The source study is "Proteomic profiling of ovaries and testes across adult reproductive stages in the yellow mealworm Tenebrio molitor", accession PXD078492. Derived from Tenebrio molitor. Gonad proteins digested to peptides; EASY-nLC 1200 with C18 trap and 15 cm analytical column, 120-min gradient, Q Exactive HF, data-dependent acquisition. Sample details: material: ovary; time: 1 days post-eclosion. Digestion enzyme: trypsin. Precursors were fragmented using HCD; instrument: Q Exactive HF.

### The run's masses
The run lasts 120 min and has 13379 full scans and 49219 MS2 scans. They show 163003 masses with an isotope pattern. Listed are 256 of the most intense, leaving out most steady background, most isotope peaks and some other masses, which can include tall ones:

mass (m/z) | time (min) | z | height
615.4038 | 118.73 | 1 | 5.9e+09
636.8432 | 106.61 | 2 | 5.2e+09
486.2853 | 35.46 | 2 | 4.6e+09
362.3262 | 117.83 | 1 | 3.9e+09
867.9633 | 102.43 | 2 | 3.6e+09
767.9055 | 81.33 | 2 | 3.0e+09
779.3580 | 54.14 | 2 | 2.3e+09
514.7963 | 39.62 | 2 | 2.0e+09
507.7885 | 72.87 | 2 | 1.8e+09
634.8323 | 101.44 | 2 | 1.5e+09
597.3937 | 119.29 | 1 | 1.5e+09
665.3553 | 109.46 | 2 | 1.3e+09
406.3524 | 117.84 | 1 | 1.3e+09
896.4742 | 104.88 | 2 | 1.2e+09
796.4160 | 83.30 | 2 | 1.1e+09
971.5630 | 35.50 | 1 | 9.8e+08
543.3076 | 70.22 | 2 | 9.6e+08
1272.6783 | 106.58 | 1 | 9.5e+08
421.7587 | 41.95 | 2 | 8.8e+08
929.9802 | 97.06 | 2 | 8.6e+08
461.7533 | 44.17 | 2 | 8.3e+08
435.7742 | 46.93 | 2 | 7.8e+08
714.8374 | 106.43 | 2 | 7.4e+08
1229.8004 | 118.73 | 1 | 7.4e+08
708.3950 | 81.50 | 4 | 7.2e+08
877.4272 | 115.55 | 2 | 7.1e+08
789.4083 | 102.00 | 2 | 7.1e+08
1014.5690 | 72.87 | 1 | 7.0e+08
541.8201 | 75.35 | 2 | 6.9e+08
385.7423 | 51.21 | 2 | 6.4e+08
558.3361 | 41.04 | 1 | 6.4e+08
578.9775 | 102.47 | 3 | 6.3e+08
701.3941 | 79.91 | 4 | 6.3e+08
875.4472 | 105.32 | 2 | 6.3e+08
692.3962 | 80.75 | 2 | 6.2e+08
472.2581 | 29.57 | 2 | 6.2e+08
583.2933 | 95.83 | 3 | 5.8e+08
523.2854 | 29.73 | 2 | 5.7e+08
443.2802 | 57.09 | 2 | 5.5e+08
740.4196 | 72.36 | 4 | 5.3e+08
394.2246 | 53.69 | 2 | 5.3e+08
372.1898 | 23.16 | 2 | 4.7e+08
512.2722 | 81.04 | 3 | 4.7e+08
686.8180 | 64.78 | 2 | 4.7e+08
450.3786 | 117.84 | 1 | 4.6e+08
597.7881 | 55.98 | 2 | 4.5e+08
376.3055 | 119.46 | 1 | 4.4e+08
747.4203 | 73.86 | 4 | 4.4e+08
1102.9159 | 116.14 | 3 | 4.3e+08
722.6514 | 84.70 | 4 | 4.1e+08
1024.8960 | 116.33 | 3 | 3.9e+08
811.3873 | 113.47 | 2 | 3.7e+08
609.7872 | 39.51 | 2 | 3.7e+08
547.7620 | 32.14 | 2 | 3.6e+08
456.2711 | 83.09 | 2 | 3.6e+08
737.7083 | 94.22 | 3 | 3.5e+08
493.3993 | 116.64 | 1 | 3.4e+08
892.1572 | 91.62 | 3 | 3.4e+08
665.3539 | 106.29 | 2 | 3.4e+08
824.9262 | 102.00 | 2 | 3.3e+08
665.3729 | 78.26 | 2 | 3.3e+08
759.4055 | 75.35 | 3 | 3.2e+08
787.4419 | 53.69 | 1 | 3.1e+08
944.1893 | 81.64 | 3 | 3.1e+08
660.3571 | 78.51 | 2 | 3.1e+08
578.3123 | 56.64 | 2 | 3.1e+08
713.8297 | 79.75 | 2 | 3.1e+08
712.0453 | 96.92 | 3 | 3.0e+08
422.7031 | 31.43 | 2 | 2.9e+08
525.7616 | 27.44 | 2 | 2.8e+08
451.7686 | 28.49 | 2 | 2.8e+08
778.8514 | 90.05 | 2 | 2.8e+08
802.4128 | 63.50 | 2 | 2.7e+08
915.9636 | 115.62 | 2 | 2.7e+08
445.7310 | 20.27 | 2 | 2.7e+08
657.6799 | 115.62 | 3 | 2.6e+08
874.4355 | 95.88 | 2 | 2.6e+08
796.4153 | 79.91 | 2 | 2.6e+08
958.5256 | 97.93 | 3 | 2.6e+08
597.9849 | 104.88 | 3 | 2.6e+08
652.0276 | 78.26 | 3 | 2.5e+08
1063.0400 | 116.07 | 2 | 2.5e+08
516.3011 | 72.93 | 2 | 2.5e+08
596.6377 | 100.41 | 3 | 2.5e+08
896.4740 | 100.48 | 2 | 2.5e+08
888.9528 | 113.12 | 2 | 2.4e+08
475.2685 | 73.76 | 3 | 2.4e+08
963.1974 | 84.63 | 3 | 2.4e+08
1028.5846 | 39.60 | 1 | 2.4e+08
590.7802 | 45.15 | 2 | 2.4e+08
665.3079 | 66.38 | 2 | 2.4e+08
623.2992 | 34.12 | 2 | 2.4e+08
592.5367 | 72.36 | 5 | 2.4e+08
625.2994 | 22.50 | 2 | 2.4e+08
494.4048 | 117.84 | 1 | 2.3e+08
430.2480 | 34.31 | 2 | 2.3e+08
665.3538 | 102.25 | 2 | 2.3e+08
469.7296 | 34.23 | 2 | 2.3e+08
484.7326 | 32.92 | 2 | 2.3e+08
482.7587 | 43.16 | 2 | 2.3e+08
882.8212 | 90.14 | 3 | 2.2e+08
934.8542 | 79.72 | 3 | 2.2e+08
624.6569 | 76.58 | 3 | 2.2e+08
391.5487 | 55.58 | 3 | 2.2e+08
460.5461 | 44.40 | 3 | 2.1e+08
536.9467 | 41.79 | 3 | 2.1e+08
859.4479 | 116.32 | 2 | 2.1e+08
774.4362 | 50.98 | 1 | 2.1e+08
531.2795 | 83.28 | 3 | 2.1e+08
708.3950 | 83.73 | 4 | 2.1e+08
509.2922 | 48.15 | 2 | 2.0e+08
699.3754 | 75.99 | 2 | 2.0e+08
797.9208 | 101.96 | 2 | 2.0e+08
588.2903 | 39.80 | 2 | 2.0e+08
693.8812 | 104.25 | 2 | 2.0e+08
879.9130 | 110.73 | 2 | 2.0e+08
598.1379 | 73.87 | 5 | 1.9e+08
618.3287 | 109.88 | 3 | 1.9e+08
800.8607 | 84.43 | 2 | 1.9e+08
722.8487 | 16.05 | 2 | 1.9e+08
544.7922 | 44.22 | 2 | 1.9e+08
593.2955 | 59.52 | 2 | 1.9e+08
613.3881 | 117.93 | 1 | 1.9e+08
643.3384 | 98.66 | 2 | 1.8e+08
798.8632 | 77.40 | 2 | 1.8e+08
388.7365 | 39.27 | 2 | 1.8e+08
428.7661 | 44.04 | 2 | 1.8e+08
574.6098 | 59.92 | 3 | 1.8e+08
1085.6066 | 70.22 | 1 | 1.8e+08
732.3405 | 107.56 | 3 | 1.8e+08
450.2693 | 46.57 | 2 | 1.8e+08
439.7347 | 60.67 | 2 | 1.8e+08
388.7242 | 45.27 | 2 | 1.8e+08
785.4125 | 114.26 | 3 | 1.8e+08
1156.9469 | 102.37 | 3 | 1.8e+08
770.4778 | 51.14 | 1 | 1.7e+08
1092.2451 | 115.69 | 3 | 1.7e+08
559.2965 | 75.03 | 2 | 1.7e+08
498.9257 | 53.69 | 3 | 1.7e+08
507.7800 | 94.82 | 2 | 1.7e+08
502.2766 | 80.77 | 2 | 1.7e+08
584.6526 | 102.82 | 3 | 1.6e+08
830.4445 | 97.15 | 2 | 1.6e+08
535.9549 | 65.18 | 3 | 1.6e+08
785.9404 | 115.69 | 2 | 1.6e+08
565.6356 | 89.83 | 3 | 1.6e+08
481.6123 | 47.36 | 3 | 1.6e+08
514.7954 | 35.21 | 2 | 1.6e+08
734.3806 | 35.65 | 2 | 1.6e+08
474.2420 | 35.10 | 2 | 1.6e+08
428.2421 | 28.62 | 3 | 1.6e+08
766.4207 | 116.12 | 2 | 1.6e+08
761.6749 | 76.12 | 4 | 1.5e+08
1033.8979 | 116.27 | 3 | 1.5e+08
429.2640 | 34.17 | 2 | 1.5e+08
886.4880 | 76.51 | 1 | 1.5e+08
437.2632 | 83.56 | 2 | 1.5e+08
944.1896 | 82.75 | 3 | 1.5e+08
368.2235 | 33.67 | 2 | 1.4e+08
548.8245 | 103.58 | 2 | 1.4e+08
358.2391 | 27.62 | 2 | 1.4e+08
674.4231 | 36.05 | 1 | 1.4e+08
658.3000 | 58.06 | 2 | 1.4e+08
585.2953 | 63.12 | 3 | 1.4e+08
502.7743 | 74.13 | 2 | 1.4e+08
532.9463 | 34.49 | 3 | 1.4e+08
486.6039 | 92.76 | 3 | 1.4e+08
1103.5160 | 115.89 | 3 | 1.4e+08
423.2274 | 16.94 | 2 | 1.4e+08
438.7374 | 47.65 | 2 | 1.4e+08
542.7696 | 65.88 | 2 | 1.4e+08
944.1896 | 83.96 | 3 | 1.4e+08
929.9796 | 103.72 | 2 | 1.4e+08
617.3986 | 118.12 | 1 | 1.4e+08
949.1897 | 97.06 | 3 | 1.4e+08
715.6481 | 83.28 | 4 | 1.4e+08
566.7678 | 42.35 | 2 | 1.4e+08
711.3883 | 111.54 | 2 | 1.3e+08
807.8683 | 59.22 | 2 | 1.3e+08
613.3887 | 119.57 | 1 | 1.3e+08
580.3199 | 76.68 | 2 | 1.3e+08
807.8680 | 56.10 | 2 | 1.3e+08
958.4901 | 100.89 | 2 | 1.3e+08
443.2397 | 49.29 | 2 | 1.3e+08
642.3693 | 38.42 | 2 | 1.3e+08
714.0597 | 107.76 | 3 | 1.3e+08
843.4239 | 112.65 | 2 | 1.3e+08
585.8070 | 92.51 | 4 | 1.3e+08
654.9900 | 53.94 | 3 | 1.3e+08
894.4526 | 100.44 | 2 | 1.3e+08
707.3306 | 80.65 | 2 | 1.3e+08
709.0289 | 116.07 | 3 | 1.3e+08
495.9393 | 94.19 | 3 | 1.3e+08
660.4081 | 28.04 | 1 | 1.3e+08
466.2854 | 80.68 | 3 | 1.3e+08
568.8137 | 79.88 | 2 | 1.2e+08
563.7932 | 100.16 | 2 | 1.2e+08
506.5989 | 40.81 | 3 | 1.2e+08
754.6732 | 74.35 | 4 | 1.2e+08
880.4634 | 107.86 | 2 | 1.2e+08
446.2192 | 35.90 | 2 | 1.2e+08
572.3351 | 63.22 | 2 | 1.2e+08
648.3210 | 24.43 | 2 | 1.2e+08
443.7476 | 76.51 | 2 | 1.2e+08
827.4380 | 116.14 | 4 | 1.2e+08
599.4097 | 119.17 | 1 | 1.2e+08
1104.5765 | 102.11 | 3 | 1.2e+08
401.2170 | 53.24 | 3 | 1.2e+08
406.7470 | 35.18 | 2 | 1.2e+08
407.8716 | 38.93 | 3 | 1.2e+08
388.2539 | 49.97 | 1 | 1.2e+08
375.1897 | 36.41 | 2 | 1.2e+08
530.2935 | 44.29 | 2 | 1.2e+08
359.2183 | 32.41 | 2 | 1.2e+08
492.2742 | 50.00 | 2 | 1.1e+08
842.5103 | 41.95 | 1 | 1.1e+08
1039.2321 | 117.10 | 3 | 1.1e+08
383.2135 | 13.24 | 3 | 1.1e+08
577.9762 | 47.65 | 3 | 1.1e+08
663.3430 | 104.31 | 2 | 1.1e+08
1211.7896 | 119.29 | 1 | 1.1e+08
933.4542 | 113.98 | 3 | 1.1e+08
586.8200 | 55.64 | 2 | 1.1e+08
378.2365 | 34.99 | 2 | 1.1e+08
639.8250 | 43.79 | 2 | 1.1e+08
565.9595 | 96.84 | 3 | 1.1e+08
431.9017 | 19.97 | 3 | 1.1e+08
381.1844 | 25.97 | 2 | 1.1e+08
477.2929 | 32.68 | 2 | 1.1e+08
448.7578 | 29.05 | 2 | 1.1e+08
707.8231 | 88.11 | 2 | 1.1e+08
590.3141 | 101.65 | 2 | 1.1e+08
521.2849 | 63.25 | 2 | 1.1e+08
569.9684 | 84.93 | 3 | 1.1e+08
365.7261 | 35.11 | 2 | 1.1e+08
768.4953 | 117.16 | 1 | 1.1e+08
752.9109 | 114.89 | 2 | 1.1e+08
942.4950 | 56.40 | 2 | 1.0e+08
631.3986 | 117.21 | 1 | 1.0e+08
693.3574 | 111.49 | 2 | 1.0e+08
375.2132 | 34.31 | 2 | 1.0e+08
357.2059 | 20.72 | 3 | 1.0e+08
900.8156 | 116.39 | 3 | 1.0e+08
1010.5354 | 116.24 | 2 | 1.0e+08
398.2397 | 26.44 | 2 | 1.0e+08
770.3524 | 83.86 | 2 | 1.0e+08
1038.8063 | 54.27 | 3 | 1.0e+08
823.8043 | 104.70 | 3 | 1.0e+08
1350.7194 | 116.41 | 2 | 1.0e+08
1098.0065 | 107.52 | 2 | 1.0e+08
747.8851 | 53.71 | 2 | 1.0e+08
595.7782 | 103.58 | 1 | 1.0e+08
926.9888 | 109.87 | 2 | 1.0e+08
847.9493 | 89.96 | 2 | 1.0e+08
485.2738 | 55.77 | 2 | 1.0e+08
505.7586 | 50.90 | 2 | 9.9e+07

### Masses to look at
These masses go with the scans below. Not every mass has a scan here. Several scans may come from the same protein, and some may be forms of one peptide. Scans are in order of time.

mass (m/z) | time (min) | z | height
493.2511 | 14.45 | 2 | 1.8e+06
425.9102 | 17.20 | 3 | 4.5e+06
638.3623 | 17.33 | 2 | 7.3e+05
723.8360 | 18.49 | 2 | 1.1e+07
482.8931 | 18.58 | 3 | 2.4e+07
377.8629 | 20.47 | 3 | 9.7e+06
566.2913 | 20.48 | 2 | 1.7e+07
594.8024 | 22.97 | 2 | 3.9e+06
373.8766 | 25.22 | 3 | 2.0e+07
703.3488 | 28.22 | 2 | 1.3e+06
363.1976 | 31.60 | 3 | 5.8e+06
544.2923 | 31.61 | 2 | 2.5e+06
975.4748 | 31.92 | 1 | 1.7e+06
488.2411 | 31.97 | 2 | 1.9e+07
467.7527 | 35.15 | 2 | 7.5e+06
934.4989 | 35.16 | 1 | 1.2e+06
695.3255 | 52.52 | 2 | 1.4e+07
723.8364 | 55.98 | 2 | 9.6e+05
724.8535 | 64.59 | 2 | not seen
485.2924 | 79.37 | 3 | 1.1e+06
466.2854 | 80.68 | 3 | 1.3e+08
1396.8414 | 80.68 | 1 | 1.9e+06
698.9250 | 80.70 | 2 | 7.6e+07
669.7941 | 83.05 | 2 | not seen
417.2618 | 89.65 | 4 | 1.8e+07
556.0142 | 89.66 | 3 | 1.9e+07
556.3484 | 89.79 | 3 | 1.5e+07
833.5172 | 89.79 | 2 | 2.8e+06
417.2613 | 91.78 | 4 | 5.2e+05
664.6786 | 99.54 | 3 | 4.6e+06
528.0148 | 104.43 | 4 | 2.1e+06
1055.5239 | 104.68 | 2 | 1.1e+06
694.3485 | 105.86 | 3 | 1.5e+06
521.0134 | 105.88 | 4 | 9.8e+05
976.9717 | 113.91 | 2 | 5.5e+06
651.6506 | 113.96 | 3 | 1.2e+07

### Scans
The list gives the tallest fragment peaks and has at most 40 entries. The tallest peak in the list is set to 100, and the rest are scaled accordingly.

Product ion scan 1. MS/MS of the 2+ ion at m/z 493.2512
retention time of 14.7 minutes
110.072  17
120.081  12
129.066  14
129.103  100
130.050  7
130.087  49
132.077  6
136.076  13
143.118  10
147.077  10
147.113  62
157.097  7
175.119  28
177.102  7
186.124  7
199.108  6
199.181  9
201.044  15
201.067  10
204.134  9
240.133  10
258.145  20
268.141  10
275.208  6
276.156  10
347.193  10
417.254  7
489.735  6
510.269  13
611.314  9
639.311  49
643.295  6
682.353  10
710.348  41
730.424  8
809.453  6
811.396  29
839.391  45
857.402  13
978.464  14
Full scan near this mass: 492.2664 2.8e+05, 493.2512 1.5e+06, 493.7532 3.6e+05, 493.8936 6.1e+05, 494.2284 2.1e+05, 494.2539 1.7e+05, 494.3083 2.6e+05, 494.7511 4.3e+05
First choice: [-17.0265]-QRLEEAEK
Chance of being right: 99%
Close rivals: n/a
Identified fragments: 129.10 is y1-H2O, 130.09 is y1-NH3, 147.11 is y1, 258.15 is y2-H2O, 268.14 is b2, 276.16 is y2, 347.19 is y3, 510.27 is b4, 611.31 is a5, 639.31 is b5, 682.35 is a6, 710.35 is b6, 811.40 is a7, 839.39 is b7

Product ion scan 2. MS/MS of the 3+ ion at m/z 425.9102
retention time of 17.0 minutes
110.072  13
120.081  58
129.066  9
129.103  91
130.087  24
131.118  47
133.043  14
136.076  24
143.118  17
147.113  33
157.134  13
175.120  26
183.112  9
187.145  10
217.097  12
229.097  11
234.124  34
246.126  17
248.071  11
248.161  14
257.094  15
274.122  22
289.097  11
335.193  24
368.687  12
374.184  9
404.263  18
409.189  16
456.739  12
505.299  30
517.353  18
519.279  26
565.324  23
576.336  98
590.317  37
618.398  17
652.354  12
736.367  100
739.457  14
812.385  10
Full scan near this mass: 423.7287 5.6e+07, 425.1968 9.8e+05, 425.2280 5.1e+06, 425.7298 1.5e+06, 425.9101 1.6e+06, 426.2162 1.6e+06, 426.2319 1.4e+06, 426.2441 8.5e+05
First choice: NKGPNFTITKR
Chance of being right: 90%
Close rivals: n/a
Identified fragments: 120.08 is imm F, 175.12 is y1, 404.26 is y3, 517.35 is y4, 618.40 is y5

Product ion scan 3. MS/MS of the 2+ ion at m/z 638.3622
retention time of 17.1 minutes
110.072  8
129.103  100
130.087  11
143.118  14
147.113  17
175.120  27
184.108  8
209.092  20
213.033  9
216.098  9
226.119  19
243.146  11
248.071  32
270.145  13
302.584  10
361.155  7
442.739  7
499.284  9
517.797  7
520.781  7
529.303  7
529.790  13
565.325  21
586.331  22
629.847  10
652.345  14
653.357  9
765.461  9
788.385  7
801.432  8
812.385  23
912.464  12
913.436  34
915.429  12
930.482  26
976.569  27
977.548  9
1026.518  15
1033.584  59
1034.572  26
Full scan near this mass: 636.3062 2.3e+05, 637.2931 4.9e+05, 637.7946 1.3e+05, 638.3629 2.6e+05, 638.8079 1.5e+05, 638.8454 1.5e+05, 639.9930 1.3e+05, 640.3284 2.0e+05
First choice: NKGPNFTITKR
Chance of being right: 90%
Close rivals: n/a
Identified fragments: 175.12 is y1, 226.12 is b2-NH3, 243.15 is b2, 629.85 is parent-NH3²⁺, 765.46 is y6, 976.57 is y8, 1033.58 is y9

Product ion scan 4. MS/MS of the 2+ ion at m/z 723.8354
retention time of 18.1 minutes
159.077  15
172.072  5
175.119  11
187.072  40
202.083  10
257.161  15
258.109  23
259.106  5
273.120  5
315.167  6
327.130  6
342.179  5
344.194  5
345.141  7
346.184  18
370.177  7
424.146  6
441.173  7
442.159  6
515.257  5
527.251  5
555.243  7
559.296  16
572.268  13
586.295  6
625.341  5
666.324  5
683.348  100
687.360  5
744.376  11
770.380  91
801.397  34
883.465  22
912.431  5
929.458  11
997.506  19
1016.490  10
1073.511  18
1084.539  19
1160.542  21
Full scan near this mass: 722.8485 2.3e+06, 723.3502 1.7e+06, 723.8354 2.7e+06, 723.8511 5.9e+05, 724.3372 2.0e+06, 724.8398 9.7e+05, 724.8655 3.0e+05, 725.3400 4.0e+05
First choice: DAASNLSPAQME[+57.0215]R
Chance of being right: 40%
Close rivals: DAASNLSPAQM[+57.0215]ER - 35%; other - 25%
The doubt is over which residue is modified.
Identified fragments, taking the likeliest candidate: 159.08 is a2, 175.12 is y1, 187.07 is b2, 258.11 is b3, 273.12 is int ASN, 315.17 is int SNL, 327.13 is b4-H2O, 345.14 is b4, 441.17 is b5-H2O, 442.16 is b5-NH3, 555.24 is b6-NH3, 572.27 is b6, 666.32 is y12²⁺

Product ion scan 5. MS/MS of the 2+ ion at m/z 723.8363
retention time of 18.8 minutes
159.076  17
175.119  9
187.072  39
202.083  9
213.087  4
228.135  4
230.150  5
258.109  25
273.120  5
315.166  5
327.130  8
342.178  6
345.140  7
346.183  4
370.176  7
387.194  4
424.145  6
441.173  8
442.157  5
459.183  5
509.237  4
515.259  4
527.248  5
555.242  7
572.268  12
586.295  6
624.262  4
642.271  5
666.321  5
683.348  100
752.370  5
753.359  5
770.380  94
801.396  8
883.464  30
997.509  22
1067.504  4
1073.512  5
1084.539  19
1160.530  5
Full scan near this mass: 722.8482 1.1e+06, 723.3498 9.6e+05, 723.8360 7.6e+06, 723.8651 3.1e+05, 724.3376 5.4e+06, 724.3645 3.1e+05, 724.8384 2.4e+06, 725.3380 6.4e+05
First choice: DAASNLSPAQME[+57.0215]R
Chance of being right: 40%
Close rivals: DAASNLSPAQM[+57.0215]ER - 35%; other - 25%
The doubt is over which residue is modified.
Identified fragments, taking the likeliest candidate: 159.08 is a2, 175.12 is y1, 187.07 is b2, 258.11 is b3, 273.12 is int ASN, 315.17 is int SNL, 327.13 is b4-H2O, 345.14 is b4, 441.17 is b5-H2O, 442.16 is b5-NH3, 459.18 is b5, 555.24 is b6-NH3, 572.27 is b6, 642.27 is b7-NH3, 666.32 is y12²⁺

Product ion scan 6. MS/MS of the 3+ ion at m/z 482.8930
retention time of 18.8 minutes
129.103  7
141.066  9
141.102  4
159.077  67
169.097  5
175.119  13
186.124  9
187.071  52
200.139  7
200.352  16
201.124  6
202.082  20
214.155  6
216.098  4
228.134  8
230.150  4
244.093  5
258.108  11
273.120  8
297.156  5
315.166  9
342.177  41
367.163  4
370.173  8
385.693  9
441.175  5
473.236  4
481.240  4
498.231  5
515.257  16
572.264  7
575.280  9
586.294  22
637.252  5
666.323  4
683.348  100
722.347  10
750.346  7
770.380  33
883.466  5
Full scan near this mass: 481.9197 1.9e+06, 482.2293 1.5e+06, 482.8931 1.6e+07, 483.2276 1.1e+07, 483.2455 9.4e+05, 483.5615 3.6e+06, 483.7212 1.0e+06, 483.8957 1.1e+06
First choice: DAASNLSPAQM[+57.0215]ER
Chance of being right: 25%
Close rivals: DAASNLSPAQME[+57.0215]R - 15%; other - 60%
The doubt is over which residue is modified.
Identified fragments, taking the likeliest candidate: 159.08 is a2, 175.12 is y1, 187.07 is b2, 258.11 is b3, 273.12 is int ASN, 297.16 is int PAQ, 315.17 is int SNL, 441.18 is b5-H2O, 572.26 is b6, 666.32 is y12²⁺

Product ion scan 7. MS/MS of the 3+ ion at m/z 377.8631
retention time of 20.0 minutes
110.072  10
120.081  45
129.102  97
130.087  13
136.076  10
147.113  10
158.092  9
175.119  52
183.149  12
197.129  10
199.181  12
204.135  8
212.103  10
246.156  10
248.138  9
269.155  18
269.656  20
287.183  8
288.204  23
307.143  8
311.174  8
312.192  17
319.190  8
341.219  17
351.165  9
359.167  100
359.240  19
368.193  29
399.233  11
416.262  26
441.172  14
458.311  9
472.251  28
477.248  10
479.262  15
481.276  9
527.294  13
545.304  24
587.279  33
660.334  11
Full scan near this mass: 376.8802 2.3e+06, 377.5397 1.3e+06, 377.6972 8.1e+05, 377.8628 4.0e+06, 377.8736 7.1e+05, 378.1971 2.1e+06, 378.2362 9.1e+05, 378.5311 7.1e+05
First choice: RSDLDEQLR
Chance of being right: 99%
Close rivals: n/a
Identified fragments: 158.09 is y1-NH3, 175.12 is y1, 288.20 is y2, 359.17 is b3, 399.23 is y3-NH3, 416.26 is y3, 472.25 is b4, 527.29 is y4-H2O, 545.30 is y4, 587.28 is b5, 660.33 is y5

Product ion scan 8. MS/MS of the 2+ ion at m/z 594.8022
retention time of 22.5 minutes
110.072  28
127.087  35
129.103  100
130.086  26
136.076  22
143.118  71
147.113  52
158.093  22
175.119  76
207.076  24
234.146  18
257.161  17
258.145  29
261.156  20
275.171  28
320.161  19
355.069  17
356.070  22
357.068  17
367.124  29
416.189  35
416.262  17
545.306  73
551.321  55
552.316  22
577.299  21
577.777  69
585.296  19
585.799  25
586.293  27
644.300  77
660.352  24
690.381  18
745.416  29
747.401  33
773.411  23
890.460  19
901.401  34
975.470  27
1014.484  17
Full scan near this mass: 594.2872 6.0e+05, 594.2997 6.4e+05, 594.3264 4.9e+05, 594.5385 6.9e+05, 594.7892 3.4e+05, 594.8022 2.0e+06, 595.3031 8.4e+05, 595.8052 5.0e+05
Against scan 7, this peptide measures about 57.02 Da heavier. Recurring here: scan 7's y1, y3 and y4. Shifted by that mass: scan 7's b3 to 416.19, b5 to 644.30.
First choice: [+57.0215]-RSDLDEQLR
Chance of being right: 80%
Close rivals: other - 20%
Identified fragments: 158.09 is y1-NH3, 175.12 is y1, 416.19 is b3, 416.26 is y3, 545.31 is y4, 585.80 is parent-H2O²⁺, 586.29 is parent-NH3²⁺, 644.30 is b5, 773.41 is y6, 901.40 is b7, 975.47 is y8, 1014.48 is b8

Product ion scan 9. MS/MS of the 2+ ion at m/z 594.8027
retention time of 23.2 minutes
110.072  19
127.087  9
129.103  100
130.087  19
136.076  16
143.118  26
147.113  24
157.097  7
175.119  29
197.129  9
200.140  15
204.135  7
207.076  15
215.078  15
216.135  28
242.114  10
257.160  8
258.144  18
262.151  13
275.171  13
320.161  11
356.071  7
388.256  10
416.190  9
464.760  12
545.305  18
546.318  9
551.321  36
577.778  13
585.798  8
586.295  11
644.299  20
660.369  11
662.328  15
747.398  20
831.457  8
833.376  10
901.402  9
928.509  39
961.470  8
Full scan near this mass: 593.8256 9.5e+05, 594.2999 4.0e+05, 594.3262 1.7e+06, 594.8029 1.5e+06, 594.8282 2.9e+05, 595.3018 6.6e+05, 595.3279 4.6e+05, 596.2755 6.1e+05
First choice: RSD[+57.0215]LDEQLR
Chance of being right: 30%
Close rivals: [+57.0215]-RSDLDEQLR - 15%; other - 55%
The doubt is over which residue is modified.
Identified fragments, taking the likeliest candidate: 175.12 is y1, 416.19 is b3, 545.31 is y4, 585.80 is parent-H2O²⁺, 586.30 is parent-NH3²⁺, 644.30 is b5, 901.40 is b7

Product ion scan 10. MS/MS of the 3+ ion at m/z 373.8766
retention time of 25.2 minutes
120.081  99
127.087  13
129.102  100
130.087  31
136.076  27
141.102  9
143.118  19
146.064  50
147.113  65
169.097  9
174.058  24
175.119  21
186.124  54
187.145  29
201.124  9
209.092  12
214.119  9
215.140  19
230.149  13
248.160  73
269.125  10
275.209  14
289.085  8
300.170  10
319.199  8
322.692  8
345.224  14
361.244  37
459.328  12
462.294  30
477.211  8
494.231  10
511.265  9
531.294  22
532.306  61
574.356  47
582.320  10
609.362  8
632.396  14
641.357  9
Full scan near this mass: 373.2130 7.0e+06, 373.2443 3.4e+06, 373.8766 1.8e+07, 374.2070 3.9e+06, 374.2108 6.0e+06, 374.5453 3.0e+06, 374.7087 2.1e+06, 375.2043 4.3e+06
Relative to scan 2, this peptide measures about 156.10 Da lighter. Shifted by that mass: that scan's y3 to 248.16 (y2 here), y4 to 361.24 (y3 here), y5 to 462.29 (y4 here).
First choice: NKGPNFTITK
Chance of being right: 99%
Close rivals: n/a
Identified fragments: 120.08 is imm F, 129.10 is y1-H2O, 130.09 is y1-NH3, 147.11 is y1, 230.15 is y2-H2O, 248.16 is y2, 269.13 is int GPN, 300.17 is b3, 361.24 is y3, 462.29 is y4, 494.23 is b5-NH3, 511.27 is b5, 609.36 is y5

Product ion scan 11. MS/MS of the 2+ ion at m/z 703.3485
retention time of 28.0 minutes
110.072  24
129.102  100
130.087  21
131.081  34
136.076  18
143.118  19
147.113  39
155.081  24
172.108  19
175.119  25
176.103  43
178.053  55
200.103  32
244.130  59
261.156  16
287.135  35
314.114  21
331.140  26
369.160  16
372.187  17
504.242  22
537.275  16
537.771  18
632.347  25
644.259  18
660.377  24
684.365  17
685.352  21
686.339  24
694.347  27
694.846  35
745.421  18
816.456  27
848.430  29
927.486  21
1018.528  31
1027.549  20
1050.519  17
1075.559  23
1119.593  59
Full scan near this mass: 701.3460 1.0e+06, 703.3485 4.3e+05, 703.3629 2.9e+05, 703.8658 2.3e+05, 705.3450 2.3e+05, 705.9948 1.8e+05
First choice: QAMMQALKDQNK
Chance of being right: 99%
Close rivals: n/a
Identified fragments: 129.10 is y1-H2O, 130.09 is y1-NH3, 147.11 is y1, 172.11 is a2, 200.10 is b2, 244.13 is y2-NH3, 261.16 is y2, 314.11 is b3-NH3, 331.14 is b3, 372.19 is y3-NH3, 504.24 is y4, 644.26 is b6-NH3, 694.35 is parent-H2O²⁺, 694.85 is parent-H2O²⁺ isotope, 745.42 is y6, 816.46 is y7, 927.49 is y8-NH3, 1075.56 is y9

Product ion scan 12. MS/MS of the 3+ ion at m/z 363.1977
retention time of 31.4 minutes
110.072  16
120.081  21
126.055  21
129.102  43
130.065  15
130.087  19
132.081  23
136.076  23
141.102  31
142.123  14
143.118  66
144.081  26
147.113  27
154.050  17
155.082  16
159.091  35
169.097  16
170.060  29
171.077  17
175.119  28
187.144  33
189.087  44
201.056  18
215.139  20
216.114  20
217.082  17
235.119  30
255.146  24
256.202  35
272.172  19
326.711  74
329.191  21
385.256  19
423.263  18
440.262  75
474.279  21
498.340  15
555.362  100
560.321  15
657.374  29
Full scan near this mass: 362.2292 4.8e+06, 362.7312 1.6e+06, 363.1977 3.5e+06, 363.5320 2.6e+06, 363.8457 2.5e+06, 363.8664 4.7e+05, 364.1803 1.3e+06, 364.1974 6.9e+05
First choice: SELTPHYLK
Chance of being right: 99%
Close rivals: n/a
Identified fragments: 110.07 is imm H, 129.10 is y1-H2O, 130.09 is y1-NH3, 136.08 is imm Y, 147.11 is y1, 189.09 is a2, 217.08 is b2, 329.19 is y5²⁺, 423.26 is y3, 560.32 is y4, 657.37 is y5

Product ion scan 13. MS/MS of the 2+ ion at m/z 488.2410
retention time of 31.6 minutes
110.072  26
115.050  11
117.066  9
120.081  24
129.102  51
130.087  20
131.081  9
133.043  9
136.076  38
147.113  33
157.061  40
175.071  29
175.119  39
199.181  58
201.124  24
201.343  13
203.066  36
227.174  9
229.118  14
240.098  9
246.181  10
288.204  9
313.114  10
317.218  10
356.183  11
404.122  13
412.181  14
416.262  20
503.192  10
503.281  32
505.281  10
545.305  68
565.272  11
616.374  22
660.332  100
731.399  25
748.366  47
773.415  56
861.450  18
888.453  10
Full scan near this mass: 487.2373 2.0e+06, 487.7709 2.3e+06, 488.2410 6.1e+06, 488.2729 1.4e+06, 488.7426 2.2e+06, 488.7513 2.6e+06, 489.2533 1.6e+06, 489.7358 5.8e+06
Against scan 7, this peptide measures about 156.10 Da lighter. The peaks in common include scan 7's y1, y2, y3, y4 and y5. Moved by the same mass: scan 7's b3 to 203.07 (b2 here).
First choice: SDLDEQLR
Chance of being right: 99%
Close rivals: n/a
Identified fragments: 175.07 is a2, 175.12 is y1, 203.07 is b2, 288.20 is y2, 416.26 is y3, 545.31 is y4, 660.33 is y5, 773.42 is y6

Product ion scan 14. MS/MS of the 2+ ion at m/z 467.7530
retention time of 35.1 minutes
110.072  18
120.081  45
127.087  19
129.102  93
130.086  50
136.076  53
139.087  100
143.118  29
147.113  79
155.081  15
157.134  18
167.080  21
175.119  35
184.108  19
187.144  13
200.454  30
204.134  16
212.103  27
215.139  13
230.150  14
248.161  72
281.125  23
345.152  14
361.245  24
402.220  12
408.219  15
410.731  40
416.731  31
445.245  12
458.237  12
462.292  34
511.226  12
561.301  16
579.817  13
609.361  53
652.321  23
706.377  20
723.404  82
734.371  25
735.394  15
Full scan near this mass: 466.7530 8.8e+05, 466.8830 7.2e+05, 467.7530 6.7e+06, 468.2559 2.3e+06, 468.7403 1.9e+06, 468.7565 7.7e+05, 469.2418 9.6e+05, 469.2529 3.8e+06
Compared with scan 10, this peptide measures about 185.12 Da lighter. The peaks in common include scan 10's y1, y2, y3, y4 and y5.
First choice: [+57.0215]-GPNFTITK
Chance of being right: 85%
Close rivals: other - 15%
Identified fragments: 120.08 is imm F, 129.10 is y1-H2O, 130.09 is y1-NH3, 147.11 is y1, 184.11 is a2, 187.14 is int TI-CO, 212.10 is b2, 215.14 is int TI, 230.15 is y2-H2O, 248.16 is y2, 361.25 is y3, 402.22 is y7-NH3²⁺, 410.73 is y7²⁺, 462.29 is y4, 609.36 is y5, 706.38 is y6-NH3, 723.40 is y6

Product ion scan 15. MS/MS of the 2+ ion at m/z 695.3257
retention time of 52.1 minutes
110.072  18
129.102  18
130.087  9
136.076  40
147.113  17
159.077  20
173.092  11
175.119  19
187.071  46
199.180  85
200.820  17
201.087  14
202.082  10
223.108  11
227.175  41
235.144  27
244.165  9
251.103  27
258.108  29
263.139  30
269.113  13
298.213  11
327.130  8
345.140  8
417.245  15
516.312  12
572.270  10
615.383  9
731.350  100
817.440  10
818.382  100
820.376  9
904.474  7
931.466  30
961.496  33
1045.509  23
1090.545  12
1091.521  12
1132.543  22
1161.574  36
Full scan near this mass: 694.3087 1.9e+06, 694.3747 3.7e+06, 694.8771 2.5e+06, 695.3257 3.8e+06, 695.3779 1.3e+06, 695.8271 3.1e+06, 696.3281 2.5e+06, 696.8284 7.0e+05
First choice: DAASNLSPAQMER
Chance of being right: 99%
Close rivals: n/a
Identified fragments: 159.08 is a2, 175.12 is y1, 187.07 is b2, 202.08 is int SN, 258.11 is b3, 327.13 is b4-H2O, 345.14 is b4, 572.27 is b6, 731.35 is y6, 818.38 is y7, 931.47 is y8, 1045.51 is y9, 1132.54 is y10
Probably mixed in: LIAEGSSDVVQAAK, 2+, precursor 694.38. Ions: 147.11 is y1, 227.18 is b2, 298.21 is b3, 417.25 is y4, 516.31 is y5, 615.38 is y6, 817.44 is y8, 904.47 is y9, 961.50 is y10, 1161.57 is y12

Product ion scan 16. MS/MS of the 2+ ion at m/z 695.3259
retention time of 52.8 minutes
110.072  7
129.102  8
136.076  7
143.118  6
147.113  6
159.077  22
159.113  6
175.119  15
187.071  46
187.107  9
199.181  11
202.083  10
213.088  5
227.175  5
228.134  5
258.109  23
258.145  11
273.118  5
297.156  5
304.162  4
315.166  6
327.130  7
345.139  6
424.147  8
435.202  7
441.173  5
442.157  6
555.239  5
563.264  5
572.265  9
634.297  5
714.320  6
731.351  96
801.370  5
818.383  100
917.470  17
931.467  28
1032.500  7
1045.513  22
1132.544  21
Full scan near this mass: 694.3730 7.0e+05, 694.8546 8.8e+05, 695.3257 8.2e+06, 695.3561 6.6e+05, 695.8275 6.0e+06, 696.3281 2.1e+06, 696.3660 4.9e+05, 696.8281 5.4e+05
Same precursor as scan 15. The peaks in common include that scan's b4, b6, y1, y6, y7, y8, y9 and y10.
First choice: DAASNLSPAQMER
Chance of being right: 99%
Close rivals: n/a
Identified fragments: 159.08 is a2, 175.12 is y1, 187.07 is b2, 202.08 is int SN, 228.13 is int NL, 258.11 is b3, 273.12 is int ASN, 297.16 is int PAQ, 304.16 is y2, 315.17 is int SNL, 327.13 is b4-H2O, 345.14 is b4, 435.20 is y3, 441.17 is b5-H2O, 442.16 is b5-NH3, 555.24 is b6-NH3, 563.26 is y4, 572.27 is b6, 634.30 is y5, 714.32 is y6-NH3, 731.35 is y6, 818.38 is y7, 931.47 is y8, 1045.51 is y9, 1132.54 is y10

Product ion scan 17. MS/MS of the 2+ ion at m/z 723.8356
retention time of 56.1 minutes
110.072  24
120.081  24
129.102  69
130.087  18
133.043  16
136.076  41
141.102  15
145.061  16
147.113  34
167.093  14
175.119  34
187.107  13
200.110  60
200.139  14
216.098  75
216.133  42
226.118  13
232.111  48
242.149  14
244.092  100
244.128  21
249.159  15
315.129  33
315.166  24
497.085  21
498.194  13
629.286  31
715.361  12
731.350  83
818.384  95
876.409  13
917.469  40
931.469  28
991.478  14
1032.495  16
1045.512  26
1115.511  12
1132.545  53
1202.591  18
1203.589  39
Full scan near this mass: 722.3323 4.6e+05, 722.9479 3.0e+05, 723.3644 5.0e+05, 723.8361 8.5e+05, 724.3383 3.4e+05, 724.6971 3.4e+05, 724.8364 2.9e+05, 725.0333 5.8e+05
Relative to scan 16, this peptide measures about 57.02 Da heavier. The peaks in common include scan 16's y1, y6, y7, y8, y9 and y10. Moved by the same mass: scan 16's b2 to 244.09, b3 to 315.13, b6 to 629.29.
First choice: [+57.0215]-DAASNLSPAQMER
Chance of being right: 55%
Close rivals: D[+57.0215]AASNLSPAQMER - 15%; other - 30%
The doubt is over which residue is modified.
Identified fragments, taking the likeliest candidate: 145.06 is a1, 175.12 is y1, 216.10 is a2, 244.09 is b2, 315.13 is b3, 315.17 is int SNL, 498.19 is b5-H2O, 629.29 is b6, 731.35 is y6, 818.38 is y7, 931.47 is y8, 1045.51 is y9, 1115.51 is y10-NH3, 1132.55 is y10, 1203.59 is y11

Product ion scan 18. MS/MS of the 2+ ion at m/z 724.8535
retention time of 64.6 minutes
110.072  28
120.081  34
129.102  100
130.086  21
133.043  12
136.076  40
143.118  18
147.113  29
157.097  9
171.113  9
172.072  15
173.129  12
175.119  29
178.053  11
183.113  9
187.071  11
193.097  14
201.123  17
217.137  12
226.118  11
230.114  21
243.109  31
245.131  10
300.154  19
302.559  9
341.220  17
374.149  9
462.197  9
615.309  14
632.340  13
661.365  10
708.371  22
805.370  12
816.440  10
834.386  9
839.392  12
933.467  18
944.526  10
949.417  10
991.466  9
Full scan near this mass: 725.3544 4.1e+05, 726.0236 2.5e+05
Relative to scan 11, the neutral mass is about 43.01 Da heavier. Recurring here: scan 11's y1. Shifted by that mass: that scan's b2 to 243.11, b3 to 374.15.
First choice: [+43.0058]-QAMMQALKDQNK
Chance of being right: 90%
Close rivals: n/a
Identified fragments: 129.10 is y1-H2O, 130.09 is y1-NH3, 147.11 is y1, 172.07 is b1, 243.11 is b2, 374.15 is b3, 615.31 is y5-NH3, 632.34 is y5, 944.53 is y8

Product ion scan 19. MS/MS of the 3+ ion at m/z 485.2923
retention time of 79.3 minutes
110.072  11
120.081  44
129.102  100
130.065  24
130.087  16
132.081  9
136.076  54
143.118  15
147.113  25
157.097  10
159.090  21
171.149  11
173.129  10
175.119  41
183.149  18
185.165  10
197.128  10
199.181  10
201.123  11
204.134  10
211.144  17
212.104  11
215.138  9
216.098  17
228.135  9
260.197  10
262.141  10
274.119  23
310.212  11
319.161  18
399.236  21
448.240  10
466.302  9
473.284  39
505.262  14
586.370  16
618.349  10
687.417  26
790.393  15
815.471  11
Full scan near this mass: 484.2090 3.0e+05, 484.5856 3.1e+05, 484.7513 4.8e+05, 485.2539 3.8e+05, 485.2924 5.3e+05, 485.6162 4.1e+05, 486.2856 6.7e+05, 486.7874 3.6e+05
First choice: IKPLVLDGLSVD[+57.0215]K
Chance of being right: 25%
Close rivals: IKPLVLD[+57.0215]GLSVDK - 15%; other - 60%
The doubt is over which residue is modified.
Identified fragments, taking the likeliest candidate: 129.10 is y1-H2O, 130.09 is y1-NH3, 147.11 is y1, 319.16 is y2, 466.30 is b9-H2O²⁺, 505.26 is y4, 618.35 is y5, 790.39 is y7

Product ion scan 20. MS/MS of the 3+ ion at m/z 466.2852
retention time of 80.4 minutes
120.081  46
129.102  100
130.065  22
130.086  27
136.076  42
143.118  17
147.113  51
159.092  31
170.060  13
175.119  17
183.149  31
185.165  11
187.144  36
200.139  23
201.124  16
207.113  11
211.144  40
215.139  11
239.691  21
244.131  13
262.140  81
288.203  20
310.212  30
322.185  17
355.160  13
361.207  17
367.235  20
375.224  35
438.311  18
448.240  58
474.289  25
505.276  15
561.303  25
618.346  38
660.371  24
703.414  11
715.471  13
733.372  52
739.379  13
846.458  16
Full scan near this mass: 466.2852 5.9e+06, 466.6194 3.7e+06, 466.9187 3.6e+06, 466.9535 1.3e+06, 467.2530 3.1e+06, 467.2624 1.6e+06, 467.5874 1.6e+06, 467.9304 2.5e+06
First choice: IKPLVLDGLSVDK
Chance of being right: 99%
Close rivals: n/a
Identified fragments: 129.10 is y1-H2O, 130.09 is y1-NH3, 147.11 is y1, 244.13 is y2-H2O, 262.14 is y2, 310.21 is int PLV, 361.21 is y3, 448.24 is y4, 618.35 is y6, 733.37 is y7, 846.46 is y8

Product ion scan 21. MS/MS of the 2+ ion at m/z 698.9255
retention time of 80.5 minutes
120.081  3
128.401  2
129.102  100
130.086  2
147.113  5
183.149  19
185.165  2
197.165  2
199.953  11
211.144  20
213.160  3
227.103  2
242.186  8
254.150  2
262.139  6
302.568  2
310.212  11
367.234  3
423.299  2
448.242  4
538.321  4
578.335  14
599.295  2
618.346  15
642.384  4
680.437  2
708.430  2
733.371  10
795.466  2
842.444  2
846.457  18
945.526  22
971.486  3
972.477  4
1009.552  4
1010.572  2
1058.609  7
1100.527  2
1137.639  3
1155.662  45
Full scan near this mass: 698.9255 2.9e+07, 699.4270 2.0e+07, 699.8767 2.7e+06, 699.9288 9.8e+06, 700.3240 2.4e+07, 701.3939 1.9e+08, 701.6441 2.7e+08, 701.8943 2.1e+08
Same neutral mass as scan 20, in a different charge state and at about the same time. Shared peaks include scan 20's y1, y2, y4, y6, y7 and y8.
First choice: IKPLVLDGLSVDK
Chance of being right: 99%
Close rivals: n/a
Identified fragments: 129.10 is y1-H2O, 130.09 is y1-NH3, 147.11 is y1, 183.15 is int PL-CO, 185.17 is int LV-CO, 211.14 is int PL, 213.16 is int LV, 242.19 is b2, 262.14 is y2, 310.21 is int PLV, 423.30 is int PLVL, 448.24 is y4, 538.32 is int PLVLD, 578.34 is y11²⁺, 618.35 is y6, 642.38 is y12²⁺, 733.37 is y7, 846.46 is y8, 945.53 is y9, 1058.61 is y10, 1155.66 is y11

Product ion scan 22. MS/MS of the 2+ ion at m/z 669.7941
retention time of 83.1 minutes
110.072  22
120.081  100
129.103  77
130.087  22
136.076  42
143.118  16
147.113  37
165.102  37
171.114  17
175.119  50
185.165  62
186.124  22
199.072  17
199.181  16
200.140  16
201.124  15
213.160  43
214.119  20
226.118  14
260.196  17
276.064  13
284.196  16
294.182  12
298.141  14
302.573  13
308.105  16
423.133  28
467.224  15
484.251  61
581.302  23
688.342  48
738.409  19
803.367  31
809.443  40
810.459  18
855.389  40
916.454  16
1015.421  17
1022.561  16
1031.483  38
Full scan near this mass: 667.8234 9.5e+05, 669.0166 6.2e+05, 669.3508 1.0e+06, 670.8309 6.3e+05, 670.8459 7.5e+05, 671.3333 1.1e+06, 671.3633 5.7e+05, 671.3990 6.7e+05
First choice: FC[+57.0215]DLDGFPPDR
Chance of being right: 99%
Close rivals: n/a
Identified fragments: 120.08 is imm F, 175.12 is y1, 308.11 is b2, 423.13 is b3, 467.22 is y4-NH3, 484.25 is y4, 688.34 is y6, 803.37 is y7, 916.45 is y8, 1031.48 is y9

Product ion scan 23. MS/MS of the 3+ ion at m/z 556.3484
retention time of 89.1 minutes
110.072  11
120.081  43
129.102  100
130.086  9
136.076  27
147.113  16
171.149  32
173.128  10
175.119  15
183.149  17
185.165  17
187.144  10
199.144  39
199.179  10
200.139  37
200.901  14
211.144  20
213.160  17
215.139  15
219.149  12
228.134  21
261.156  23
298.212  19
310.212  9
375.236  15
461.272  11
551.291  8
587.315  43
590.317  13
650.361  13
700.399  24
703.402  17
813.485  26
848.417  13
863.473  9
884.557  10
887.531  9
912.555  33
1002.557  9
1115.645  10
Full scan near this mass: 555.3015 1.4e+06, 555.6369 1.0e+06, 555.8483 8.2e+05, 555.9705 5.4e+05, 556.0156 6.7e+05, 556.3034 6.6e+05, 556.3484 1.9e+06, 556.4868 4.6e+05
First choice: IKPLVLDGLSVDKLR selected as M+1
Chance of being right: 80%
Close rivals: other - 20%
Identified fragments: 175.12 is y1, 200.14 is y3-NH3²⁺, 700.40 is y6-NH3, 813.49 is y7-NH3, 887.53 is y8, 1002.56 is y9, 1115.65 is y10

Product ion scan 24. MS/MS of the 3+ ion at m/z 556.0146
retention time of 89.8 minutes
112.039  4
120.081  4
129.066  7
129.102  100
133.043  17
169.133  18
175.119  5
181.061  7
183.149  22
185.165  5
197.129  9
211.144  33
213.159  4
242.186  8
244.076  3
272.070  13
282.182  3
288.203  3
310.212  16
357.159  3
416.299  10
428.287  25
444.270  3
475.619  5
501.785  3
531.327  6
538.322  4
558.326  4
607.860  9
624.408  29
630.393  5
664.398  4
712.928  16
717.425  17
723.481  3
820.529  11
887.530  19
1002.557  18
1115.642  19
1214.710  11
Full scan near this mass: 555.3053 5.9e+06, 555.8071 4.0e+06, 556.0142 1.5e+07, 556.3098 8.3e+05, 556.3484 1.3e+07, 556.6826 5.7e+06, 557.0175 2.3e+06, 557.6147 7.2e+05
Relative to scan 21, this peptide measures about 269.19 Da heavier. The peaks in common include that scan's b2. Moved by the same mass: scan 21's y1 to 416.30 (y3 here), y2 to 531.33 (y4 here), y4 to 717.43 (y6 here), y6 to 887.53 (y8 here), y7 to 1002.56 (y9 here).
First choice: IKPLVLDGLSVDKLR
Chance of being right: 99%
Close rivals: n/a
Identified fragments: 175.12 is y1, 242.19 is b2, 288.20 is y2, 310.21 is int PLV, 416.30 is y3, 444.27 is y8²⁺, 475.62 is y13³⁺, 501.79 is y9²⁺, 531.33 is y4, 538.32 is int PLVLD, 558.33 is y10²⁺, 607.86 is y11²⁺, 630.39 is y5, 664.40 is y12²⁺, 712.93 is y13²⁺, 717.43 is y6, 887.53 is y8, 1002.56 is y9, 1115.64 is y10, 1214.71 is y11

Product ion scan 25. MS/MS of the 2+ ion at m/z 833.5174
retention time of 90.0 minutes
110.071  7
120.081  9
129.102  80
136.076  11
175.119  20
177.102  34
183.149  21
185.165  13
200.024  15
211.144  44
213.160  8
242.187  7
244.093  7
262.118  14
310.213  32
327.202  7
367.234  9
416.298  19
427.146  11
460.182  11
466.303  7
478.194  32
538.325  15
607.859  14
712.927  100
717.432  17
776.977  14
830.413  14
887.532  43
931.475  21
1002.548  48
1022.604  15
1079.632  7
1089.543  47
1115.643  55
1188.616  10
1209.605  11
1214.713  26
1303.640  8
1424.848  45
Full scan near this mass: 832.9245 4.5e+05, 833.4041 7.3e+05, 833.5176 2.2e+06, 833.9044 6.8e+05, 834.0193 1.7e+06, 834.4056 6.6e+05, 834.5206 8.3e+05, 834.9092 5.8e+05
Same neutral mass as scan 24, at another charge and at about the same time. The peaks in common include that scan's y1, y3, y6, y8, y10, y11, y11²⁺ and y13²⁺.
First choice: IKPLVLDGLSVDKLR
Chance of being right: 99%
Close rivals: n/a
Identified fragments: 175.12 is y1, 183.15 is int PL-CO, 185.17 is int LV-CO, 211.14 is int PL, 213.16 is int LV, 242.19 is b2, 310.21 is int PLV, 416.30 is y3, 466.30 is b9-H2O²⁺, 538.33 is int PLVLD, 607.86 is y11²⁺, 712.93 is y13²⁺, 717.43 is y6, 776.98 is y14²⁺, 887.53 is y8, 1115.64 is y10, 1214.71 is y11, 1424.85 is y13

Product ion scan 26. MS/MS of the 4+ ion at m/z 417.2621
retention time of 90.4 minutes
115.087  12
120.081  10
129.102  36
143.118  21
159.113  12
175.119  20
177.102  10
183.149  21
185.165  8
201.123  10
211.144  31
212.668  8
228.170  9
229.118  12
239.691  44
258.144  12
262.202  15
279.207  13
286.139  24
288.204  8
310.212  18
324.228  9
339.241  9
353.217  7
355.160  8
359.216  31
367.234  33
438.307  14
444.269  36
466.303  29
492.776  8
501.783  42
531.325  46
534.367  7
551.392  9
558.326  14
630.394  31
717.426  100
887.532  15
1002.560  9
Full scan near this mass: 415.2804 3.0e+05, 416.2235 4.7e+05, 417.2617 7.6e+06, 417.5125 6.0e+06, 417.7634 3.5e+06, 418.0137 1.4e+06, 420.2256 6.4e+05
The same neutral mass as scan 25, at another charge and at about the same time. Recurring here: that scan's y1, y6 and y8.
First choice: IKPLVLDGLSVDKLR
Chance of being right: 98%
Close rivals: n/a
Identified fragments: 175.12 is y1, 183.15 is int PL-CO, 201.12 is int LS, 211.14 is int PL, 229.12 is int LD, 258.14 is int GLS, 286.14 is int LDG, 288.20 is y2, 310.21 is int PLV, 324.23 is b6-NH3²⁺, 339.24 is b3, 359.22 is y6²⁺, 438.31 is int KPLV, 444.27 is y8²⁺, 466.30 is b9-H2O²⁺, 492.78 is y9-H2O²⁺, 501.78 is y9²⁺, 531.33 is y4, 534.37 is b5-NH3, 551.39 is b5, 558.33 is y10²⁺, 630.39 is y5, 717.43 is y6, 887.53 is y8, 1002.56 is y9

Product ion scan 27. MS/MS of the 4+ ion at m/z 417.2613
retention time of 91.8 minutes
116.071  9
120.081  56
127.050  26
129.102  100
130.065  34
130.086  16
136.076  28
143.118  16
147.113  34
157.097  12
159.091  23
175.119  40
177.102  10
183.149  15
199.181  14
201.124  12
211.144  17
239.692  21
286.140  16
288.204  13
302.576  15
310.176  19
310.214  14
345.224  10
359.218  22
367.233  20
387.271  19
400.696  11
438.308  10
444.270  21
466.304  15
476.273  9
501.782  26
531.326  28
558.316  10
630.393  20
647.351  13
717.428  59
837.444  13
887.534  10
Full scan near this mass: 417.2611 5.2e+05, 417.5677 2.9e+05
The same precursor as scan 26. The peaks in common include scan 26's y2, y4, y5, y6, y6²⁺, y8, y8²⁺ and y9²⁺.
First choice: IKPLVLDGLSVDKLR
Chance of being right: 98%
Close rivals: n/a
Identified fragments: 175.12 is y1, 286.14 is int LDG, 288.20 is y2, 310.21 is int PLV, 359.22 is y6²⁺, 438.31 is int KPLV, 444.27 is y8²⁺, 466.30 is b9-H2O²⁺, 501.78 is y9²⁺, 531.33 is y4, 630.39 is y5, 717.43 is y6, 887.53 is y8

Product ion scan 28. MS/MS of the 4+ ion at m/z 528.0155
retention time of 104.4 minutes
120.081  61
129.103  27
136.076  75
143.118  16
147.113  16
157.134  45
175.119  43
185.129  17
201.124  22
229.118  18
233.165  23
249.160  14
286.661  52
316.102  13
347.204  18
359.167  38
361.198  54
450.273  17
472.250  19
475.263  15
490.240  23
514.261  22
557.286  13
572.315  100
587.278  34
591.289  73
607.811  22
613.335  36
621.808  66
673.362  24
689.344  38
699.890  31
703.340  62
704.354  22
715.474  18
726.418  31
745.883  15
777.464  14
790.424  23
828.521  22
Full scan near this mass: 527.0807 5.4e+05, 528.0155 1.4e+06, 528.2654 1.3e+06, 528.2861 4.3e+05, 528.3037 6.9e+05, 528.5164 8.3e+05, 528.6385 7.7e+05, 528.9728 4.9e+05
Compared with scan 7, this peptide measures about 977.47 Da heavier. Recurring here: that scan's b3, b4, b5 and y1.
First choice: RSDLDEQLREYITEWR
Chance of being right: 99%
Close rivals: n/a
Identified fragments: 136.08 is imm Y, 175.12 is y1, 359.17 is b3, 361.20 is y2, 472.25 is b4, 490.24 is y3, 557.29 is b9²⁺, 587.28 is b5, 591.29 is y4, 621.81 is b10²⁺, 703.34 is b11²⁺
Probably mixed in: AIPPLAAYLTPQATR, 3+, precursor 528.30. Ions: 185.13 is b2, 347.20 is y3, 475.26 is y4, 572.32 is y5, 673.36 is y6

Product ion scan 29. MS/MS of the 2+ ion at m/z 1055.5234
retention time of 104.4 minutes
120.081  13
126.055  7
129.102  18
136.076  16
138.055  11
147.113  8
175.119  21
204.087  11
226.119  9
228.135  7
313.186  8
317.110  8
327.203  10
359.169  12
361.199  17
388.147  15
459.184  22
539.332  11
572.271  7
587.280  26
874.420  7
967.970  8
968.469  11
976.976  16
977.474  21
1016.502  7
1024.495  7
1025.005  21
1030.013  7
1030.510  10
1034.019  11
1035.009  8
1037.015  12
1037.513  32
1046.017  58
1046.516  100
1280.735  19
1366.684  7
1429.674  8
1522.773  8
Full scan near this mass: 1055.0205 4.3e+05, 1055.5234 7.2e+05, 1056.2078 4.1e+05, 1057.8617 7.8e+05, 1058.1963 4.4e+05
First choice: RSDLDEQLREYITEWR selected as M+1
Chance of being right: 85%
Close rivals: other - 15%
Identified fragments: 136.08 is imm Y, 175.12 is y1, 359.17 is b3, 361.20 is y2, 587.28 is b5, 967.97 is b15²⁺, 968.47 is y15-NH3²⁺, 976.98 is y15²⁺, 977.47 is y15²⁺ isotope, 1046.02 is parent-H2O²⁺, 1046.52 is parent-NH3²⁺, 1522.77 is y11

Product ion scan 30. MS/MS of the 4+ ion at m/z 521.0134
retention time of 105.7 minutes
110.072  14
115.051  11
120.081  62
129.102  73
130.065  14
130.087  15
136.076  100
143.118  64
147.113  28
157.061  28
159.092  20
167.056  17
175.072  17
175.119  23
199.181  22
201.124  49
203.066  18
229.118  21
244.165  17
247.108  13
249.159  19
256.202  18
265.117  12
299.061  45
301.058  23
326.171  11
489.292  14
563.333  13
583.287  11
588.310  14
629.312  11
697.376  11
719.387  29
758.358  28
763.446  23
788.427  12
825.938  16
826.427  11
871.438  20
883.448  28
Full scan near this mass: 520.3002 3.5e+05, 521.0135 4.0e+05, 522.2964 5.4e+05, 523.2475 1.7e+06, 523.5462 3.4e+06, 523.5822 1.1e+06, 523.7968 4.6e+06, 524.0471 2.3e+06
First choice: SDLDEQLREYITEWRK
Chance of being right: 90%
Close rivals: n/a
Identified fragments: 129.10 is y1-H2O, 130.09 is y1-NH3, 136.08 is imm Y, 147.11 is y1, 159.09 is imm W, 175.07 is a2, 203.07 is b2, 489.29 is y3, 697.38 is y10²⁺, 719.39 is y5, 825.94 is y12²⁺, 883.45 is y13²⁺

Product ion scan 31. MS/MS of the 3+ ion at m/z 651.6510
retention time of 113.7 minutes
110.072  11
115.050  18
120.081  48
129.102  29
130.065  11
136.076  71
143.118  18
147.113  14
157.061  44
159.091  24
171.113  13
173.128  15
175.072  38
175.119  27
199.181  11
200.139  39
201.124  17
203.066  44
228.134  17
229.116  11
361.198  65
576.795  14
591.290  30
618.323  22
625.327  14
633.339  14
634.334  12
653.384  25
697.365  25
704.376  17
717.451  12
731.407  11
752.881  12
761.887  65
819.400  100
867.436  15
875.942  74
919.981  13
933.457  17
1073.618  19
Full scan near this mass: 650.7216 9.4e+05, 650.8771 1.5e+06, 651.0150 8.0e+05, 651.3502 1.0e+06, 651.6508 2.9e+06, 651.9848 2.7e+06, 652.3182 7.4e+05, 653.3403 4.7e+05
Relative to scan 30, this peptide measures about 128.09 Da lighter. The peaks in common include that scan's b2. Shifted by that mass, divided by the ion's charge: that scan's y3 to 361.20 (y2 here), y5 to 591.29 (y4 here), y10²⁺ to 633.34 (y9²⁺ here), y12²⁺ to 761.89 (y11²⁺ here), y13²⁺ to 819.40 (y12²⁺ here).
First choice: SDLDEQLREYITEWR
Chance of being right: 99%
Close rivals: n/a
Identified fragments: 136.08 is imm Y, 159.09 is imm W, 175.07 is a2, 175.12 is y1, 201.12 is int DL-CO, 203.07 is b2, 229.12 is int DL, 361.20 is y2, 576.80 is y8²⁺, 591.29 is y4, 633.34 is y9²⁺, 697.37 is y10²⁺, 704.38 is y5, 752.88 is y11-H2O²⁺, 761.89 is y11²⁺, 819.40 is y12²⁺, 867.44 is y6, 875.94 is y13²⁺, 933.46 is y14²⁺

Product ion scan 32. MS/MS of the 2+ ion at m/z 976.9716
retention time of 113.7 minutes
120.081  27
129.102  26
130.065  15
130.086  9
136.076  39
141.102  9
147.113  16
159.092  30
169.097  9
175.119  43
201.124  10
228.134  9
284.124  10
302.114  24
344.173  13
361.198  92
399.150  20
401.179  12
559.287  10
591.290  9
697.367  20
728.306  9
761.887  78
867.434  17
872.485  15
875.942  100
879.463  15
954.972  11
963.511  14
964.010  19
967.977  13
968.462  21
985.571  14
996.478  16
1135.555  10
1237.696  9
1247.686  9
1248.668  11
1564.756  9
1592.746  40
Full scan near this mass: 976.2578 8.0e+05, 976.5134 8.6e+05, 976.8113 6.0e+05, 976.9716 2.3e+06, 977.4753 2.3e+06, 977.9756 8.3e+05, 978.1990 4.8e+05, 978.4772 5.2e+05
The same neutral mass as scan 31, in a different charge state and at about the same time. Recurring here: scan 31's y1, y2, y4, y6, y10²⁺, y11²⁺ and y13²⁺.
First choice: SDLDEQLREYITEWR
Chance of being right: 99%
Close rivals: n/a
Identified fragments: 136.08 is imm Y, 159.09 is imm W, 175.12 is y1, 344.17 is y2-NH3, 361.20 is y2, 591.29 is y4, 697.37 is y10²⁺, 761.89 is y11²⁺, 867.43 is y6, 875.94 is y13²⁺, 968.46 is parent-NH3²⁺, 996.48 is y7, 1135.56 is y8-NH3, 1564.76 is a13, 1592.75 is b13

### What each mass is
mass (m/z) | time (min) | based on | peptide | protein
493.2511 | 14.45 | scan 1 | [-17.0265]-QRLEEAEK | Histone H2A.V (A0A8J6HIE2)
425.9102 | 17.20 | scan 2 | NKGPNFTITKR | Histone H2A.V (A0A8J6HIE2)
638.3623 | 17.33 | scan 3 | NKGPNFTITKR | Histone H2A.V (A0A8J6HIE2)
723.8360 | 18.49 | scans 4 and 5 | DAASNLSPAQME[+57.0215]R (only a guess) | Histone H2A.V (A0A8J6HIE2), if the peptide is right
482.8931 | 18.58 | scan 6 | DAASNLSPAQM[+57.0215]ER (only a guess) | Histone H2A.V (A0A8J6HIE2), if the peptide is right
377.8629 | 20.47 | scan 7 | RSDLDEQLR | Histone H2A.V (A0A8J6HIE2)
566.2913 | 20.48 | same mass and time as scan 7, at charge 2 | RSDLDEQLR | Histone H2A.V (A0A8J6HIE2)
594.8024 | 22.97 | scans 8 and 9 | [+57.0215]-RSDLDEQLR (uncertain) | Histone H2A.V (A0A8J6HIE2), if the peptide is right
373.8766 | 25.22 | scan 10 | NKGPNFTITK | Histone H2A.V (A0A8J6HIE2)
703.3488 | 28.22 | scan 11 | QAMMQALKDQNK | Histone H2A.V (A0A8J6HIE2)
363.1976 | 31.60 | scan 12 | SELTPHYLK | Histone H2A.V (A0A8J6HIE2)
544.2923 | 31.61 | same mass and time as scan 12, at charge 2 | SELTPHYLK | Histone H2A.V (A0A8J6HIE2)
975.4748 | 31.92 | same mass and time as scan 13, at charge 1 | SDLDEQLR | Histone H2A.V (A0A8J6HIE2)
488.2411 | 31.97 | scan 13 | SDLDEQLR | Histone H2A.V (A0A8J6HIE2)
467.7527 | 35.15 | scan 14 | [+57.0215]-GPNFTITK | Histone H2A.V (A0A8J6HIE2)
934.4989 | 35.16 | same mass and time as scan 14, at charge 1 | [+57.0215]-GPNFTITK | Histone H2A.V (A0A8J6HIE2)
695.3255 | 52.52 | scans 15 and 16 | DAASNLSPAQMER | Histone H2A.V (A0A8J6HIE2)
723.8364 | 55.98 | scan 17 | [+57.0215]-DAASNLSPAQMER (uncertain) | Histone H2A.V (A0A8J6HIE2), if the peptide is right
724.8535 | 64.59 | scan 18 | [+43.0058]-QAMMQALKDQNK | Histone H2A.V (A0A8J6HIE2)
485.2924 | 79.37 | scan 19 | IKPLVLDGLSVD[+57.0215]K (only a guess) | Histone H2A.V (A0A8J6HIE2), if the peptide is right
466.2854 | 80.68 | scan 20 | IKPLVLDGLSVDK | Histone H2A.V (A0A8J6HIE2)
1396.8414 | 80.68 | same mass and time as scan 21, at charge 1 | IKPLVLDGLSVDK | Histone H2A.V (A0A8J6HIE2)
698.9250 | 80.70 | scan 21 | IKPLVLDGLSVDK | Histone H2A.V (A0A8J6HIE2)
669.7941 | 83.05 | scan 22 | FC[+57.0215]DLDGFPPDR | Histone H2A.V (A0A8J6HIE2)
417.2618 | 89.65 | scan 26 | IKPLVLDGLSVDKLR | Histone H2A.V (A0A8J6HIE2)
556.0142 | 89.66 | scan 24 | IKPLVLDGLSVDKLR | Histone H2A.V (A0A8J6HIE2)
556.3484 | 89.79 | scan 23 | IKPLVLDGLSVDKLR selected as M+1 (uncertain) | Histone H2A.V (A0A8J6HIE2), if the peptide is right
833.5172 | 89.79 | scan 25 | IKPLVLDGLSVDKLR | Histone H2A.V (A0A8J6HIE2)
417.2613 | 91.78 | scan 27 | IKPLVLDGLSVDKLR | Histone H2A.V (A0A8J6HIE2)
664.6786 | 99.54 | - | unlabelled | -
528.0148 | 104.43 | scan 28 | RSDLDEQLREYITEWR | Histone H2A.V (A0A8J6HIE2)
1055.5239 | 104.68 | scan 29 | RSDLDEQLREYITEWR selected as M+1 | Histone H2A.V (A0A8J6HIE2)
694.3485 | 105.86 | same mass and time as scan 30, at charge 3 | SDLDEQLREYITEWRK | Histone H2A.V (A0A8J6HIE2)
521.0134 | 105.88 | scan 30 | SDLDEQLREYITEWRK | Histone H2A.V (A0A8J6HIE2)
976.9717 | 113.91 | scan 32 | SDLDEQLREYITEWR | Histone H2A.V (A0A8J6HIE2)
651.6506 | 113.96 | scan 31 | SDLDEQLREYITEWR | Histone H2A.V (A0A8J6HIE2)

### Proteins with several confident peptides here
- Scans 1, 2, 3, 7, 10, 11, 12, 13, 14, 15, 16, 18, 20, 21, 22, 24, 25, 26, 27, 28, 29, 30, 31 and 32: 15 peptides of Histone H2A.V (GEV33_007391, A0A8J6HIE2). These scans cover residues 467-475, 496-506, 1034-1050, 1108-1115, 1118-1153 and 1172-1186 of its 1370 residues. Scans 4, 5, 6, 8, 9, 17, 19 and 23 may belong here too.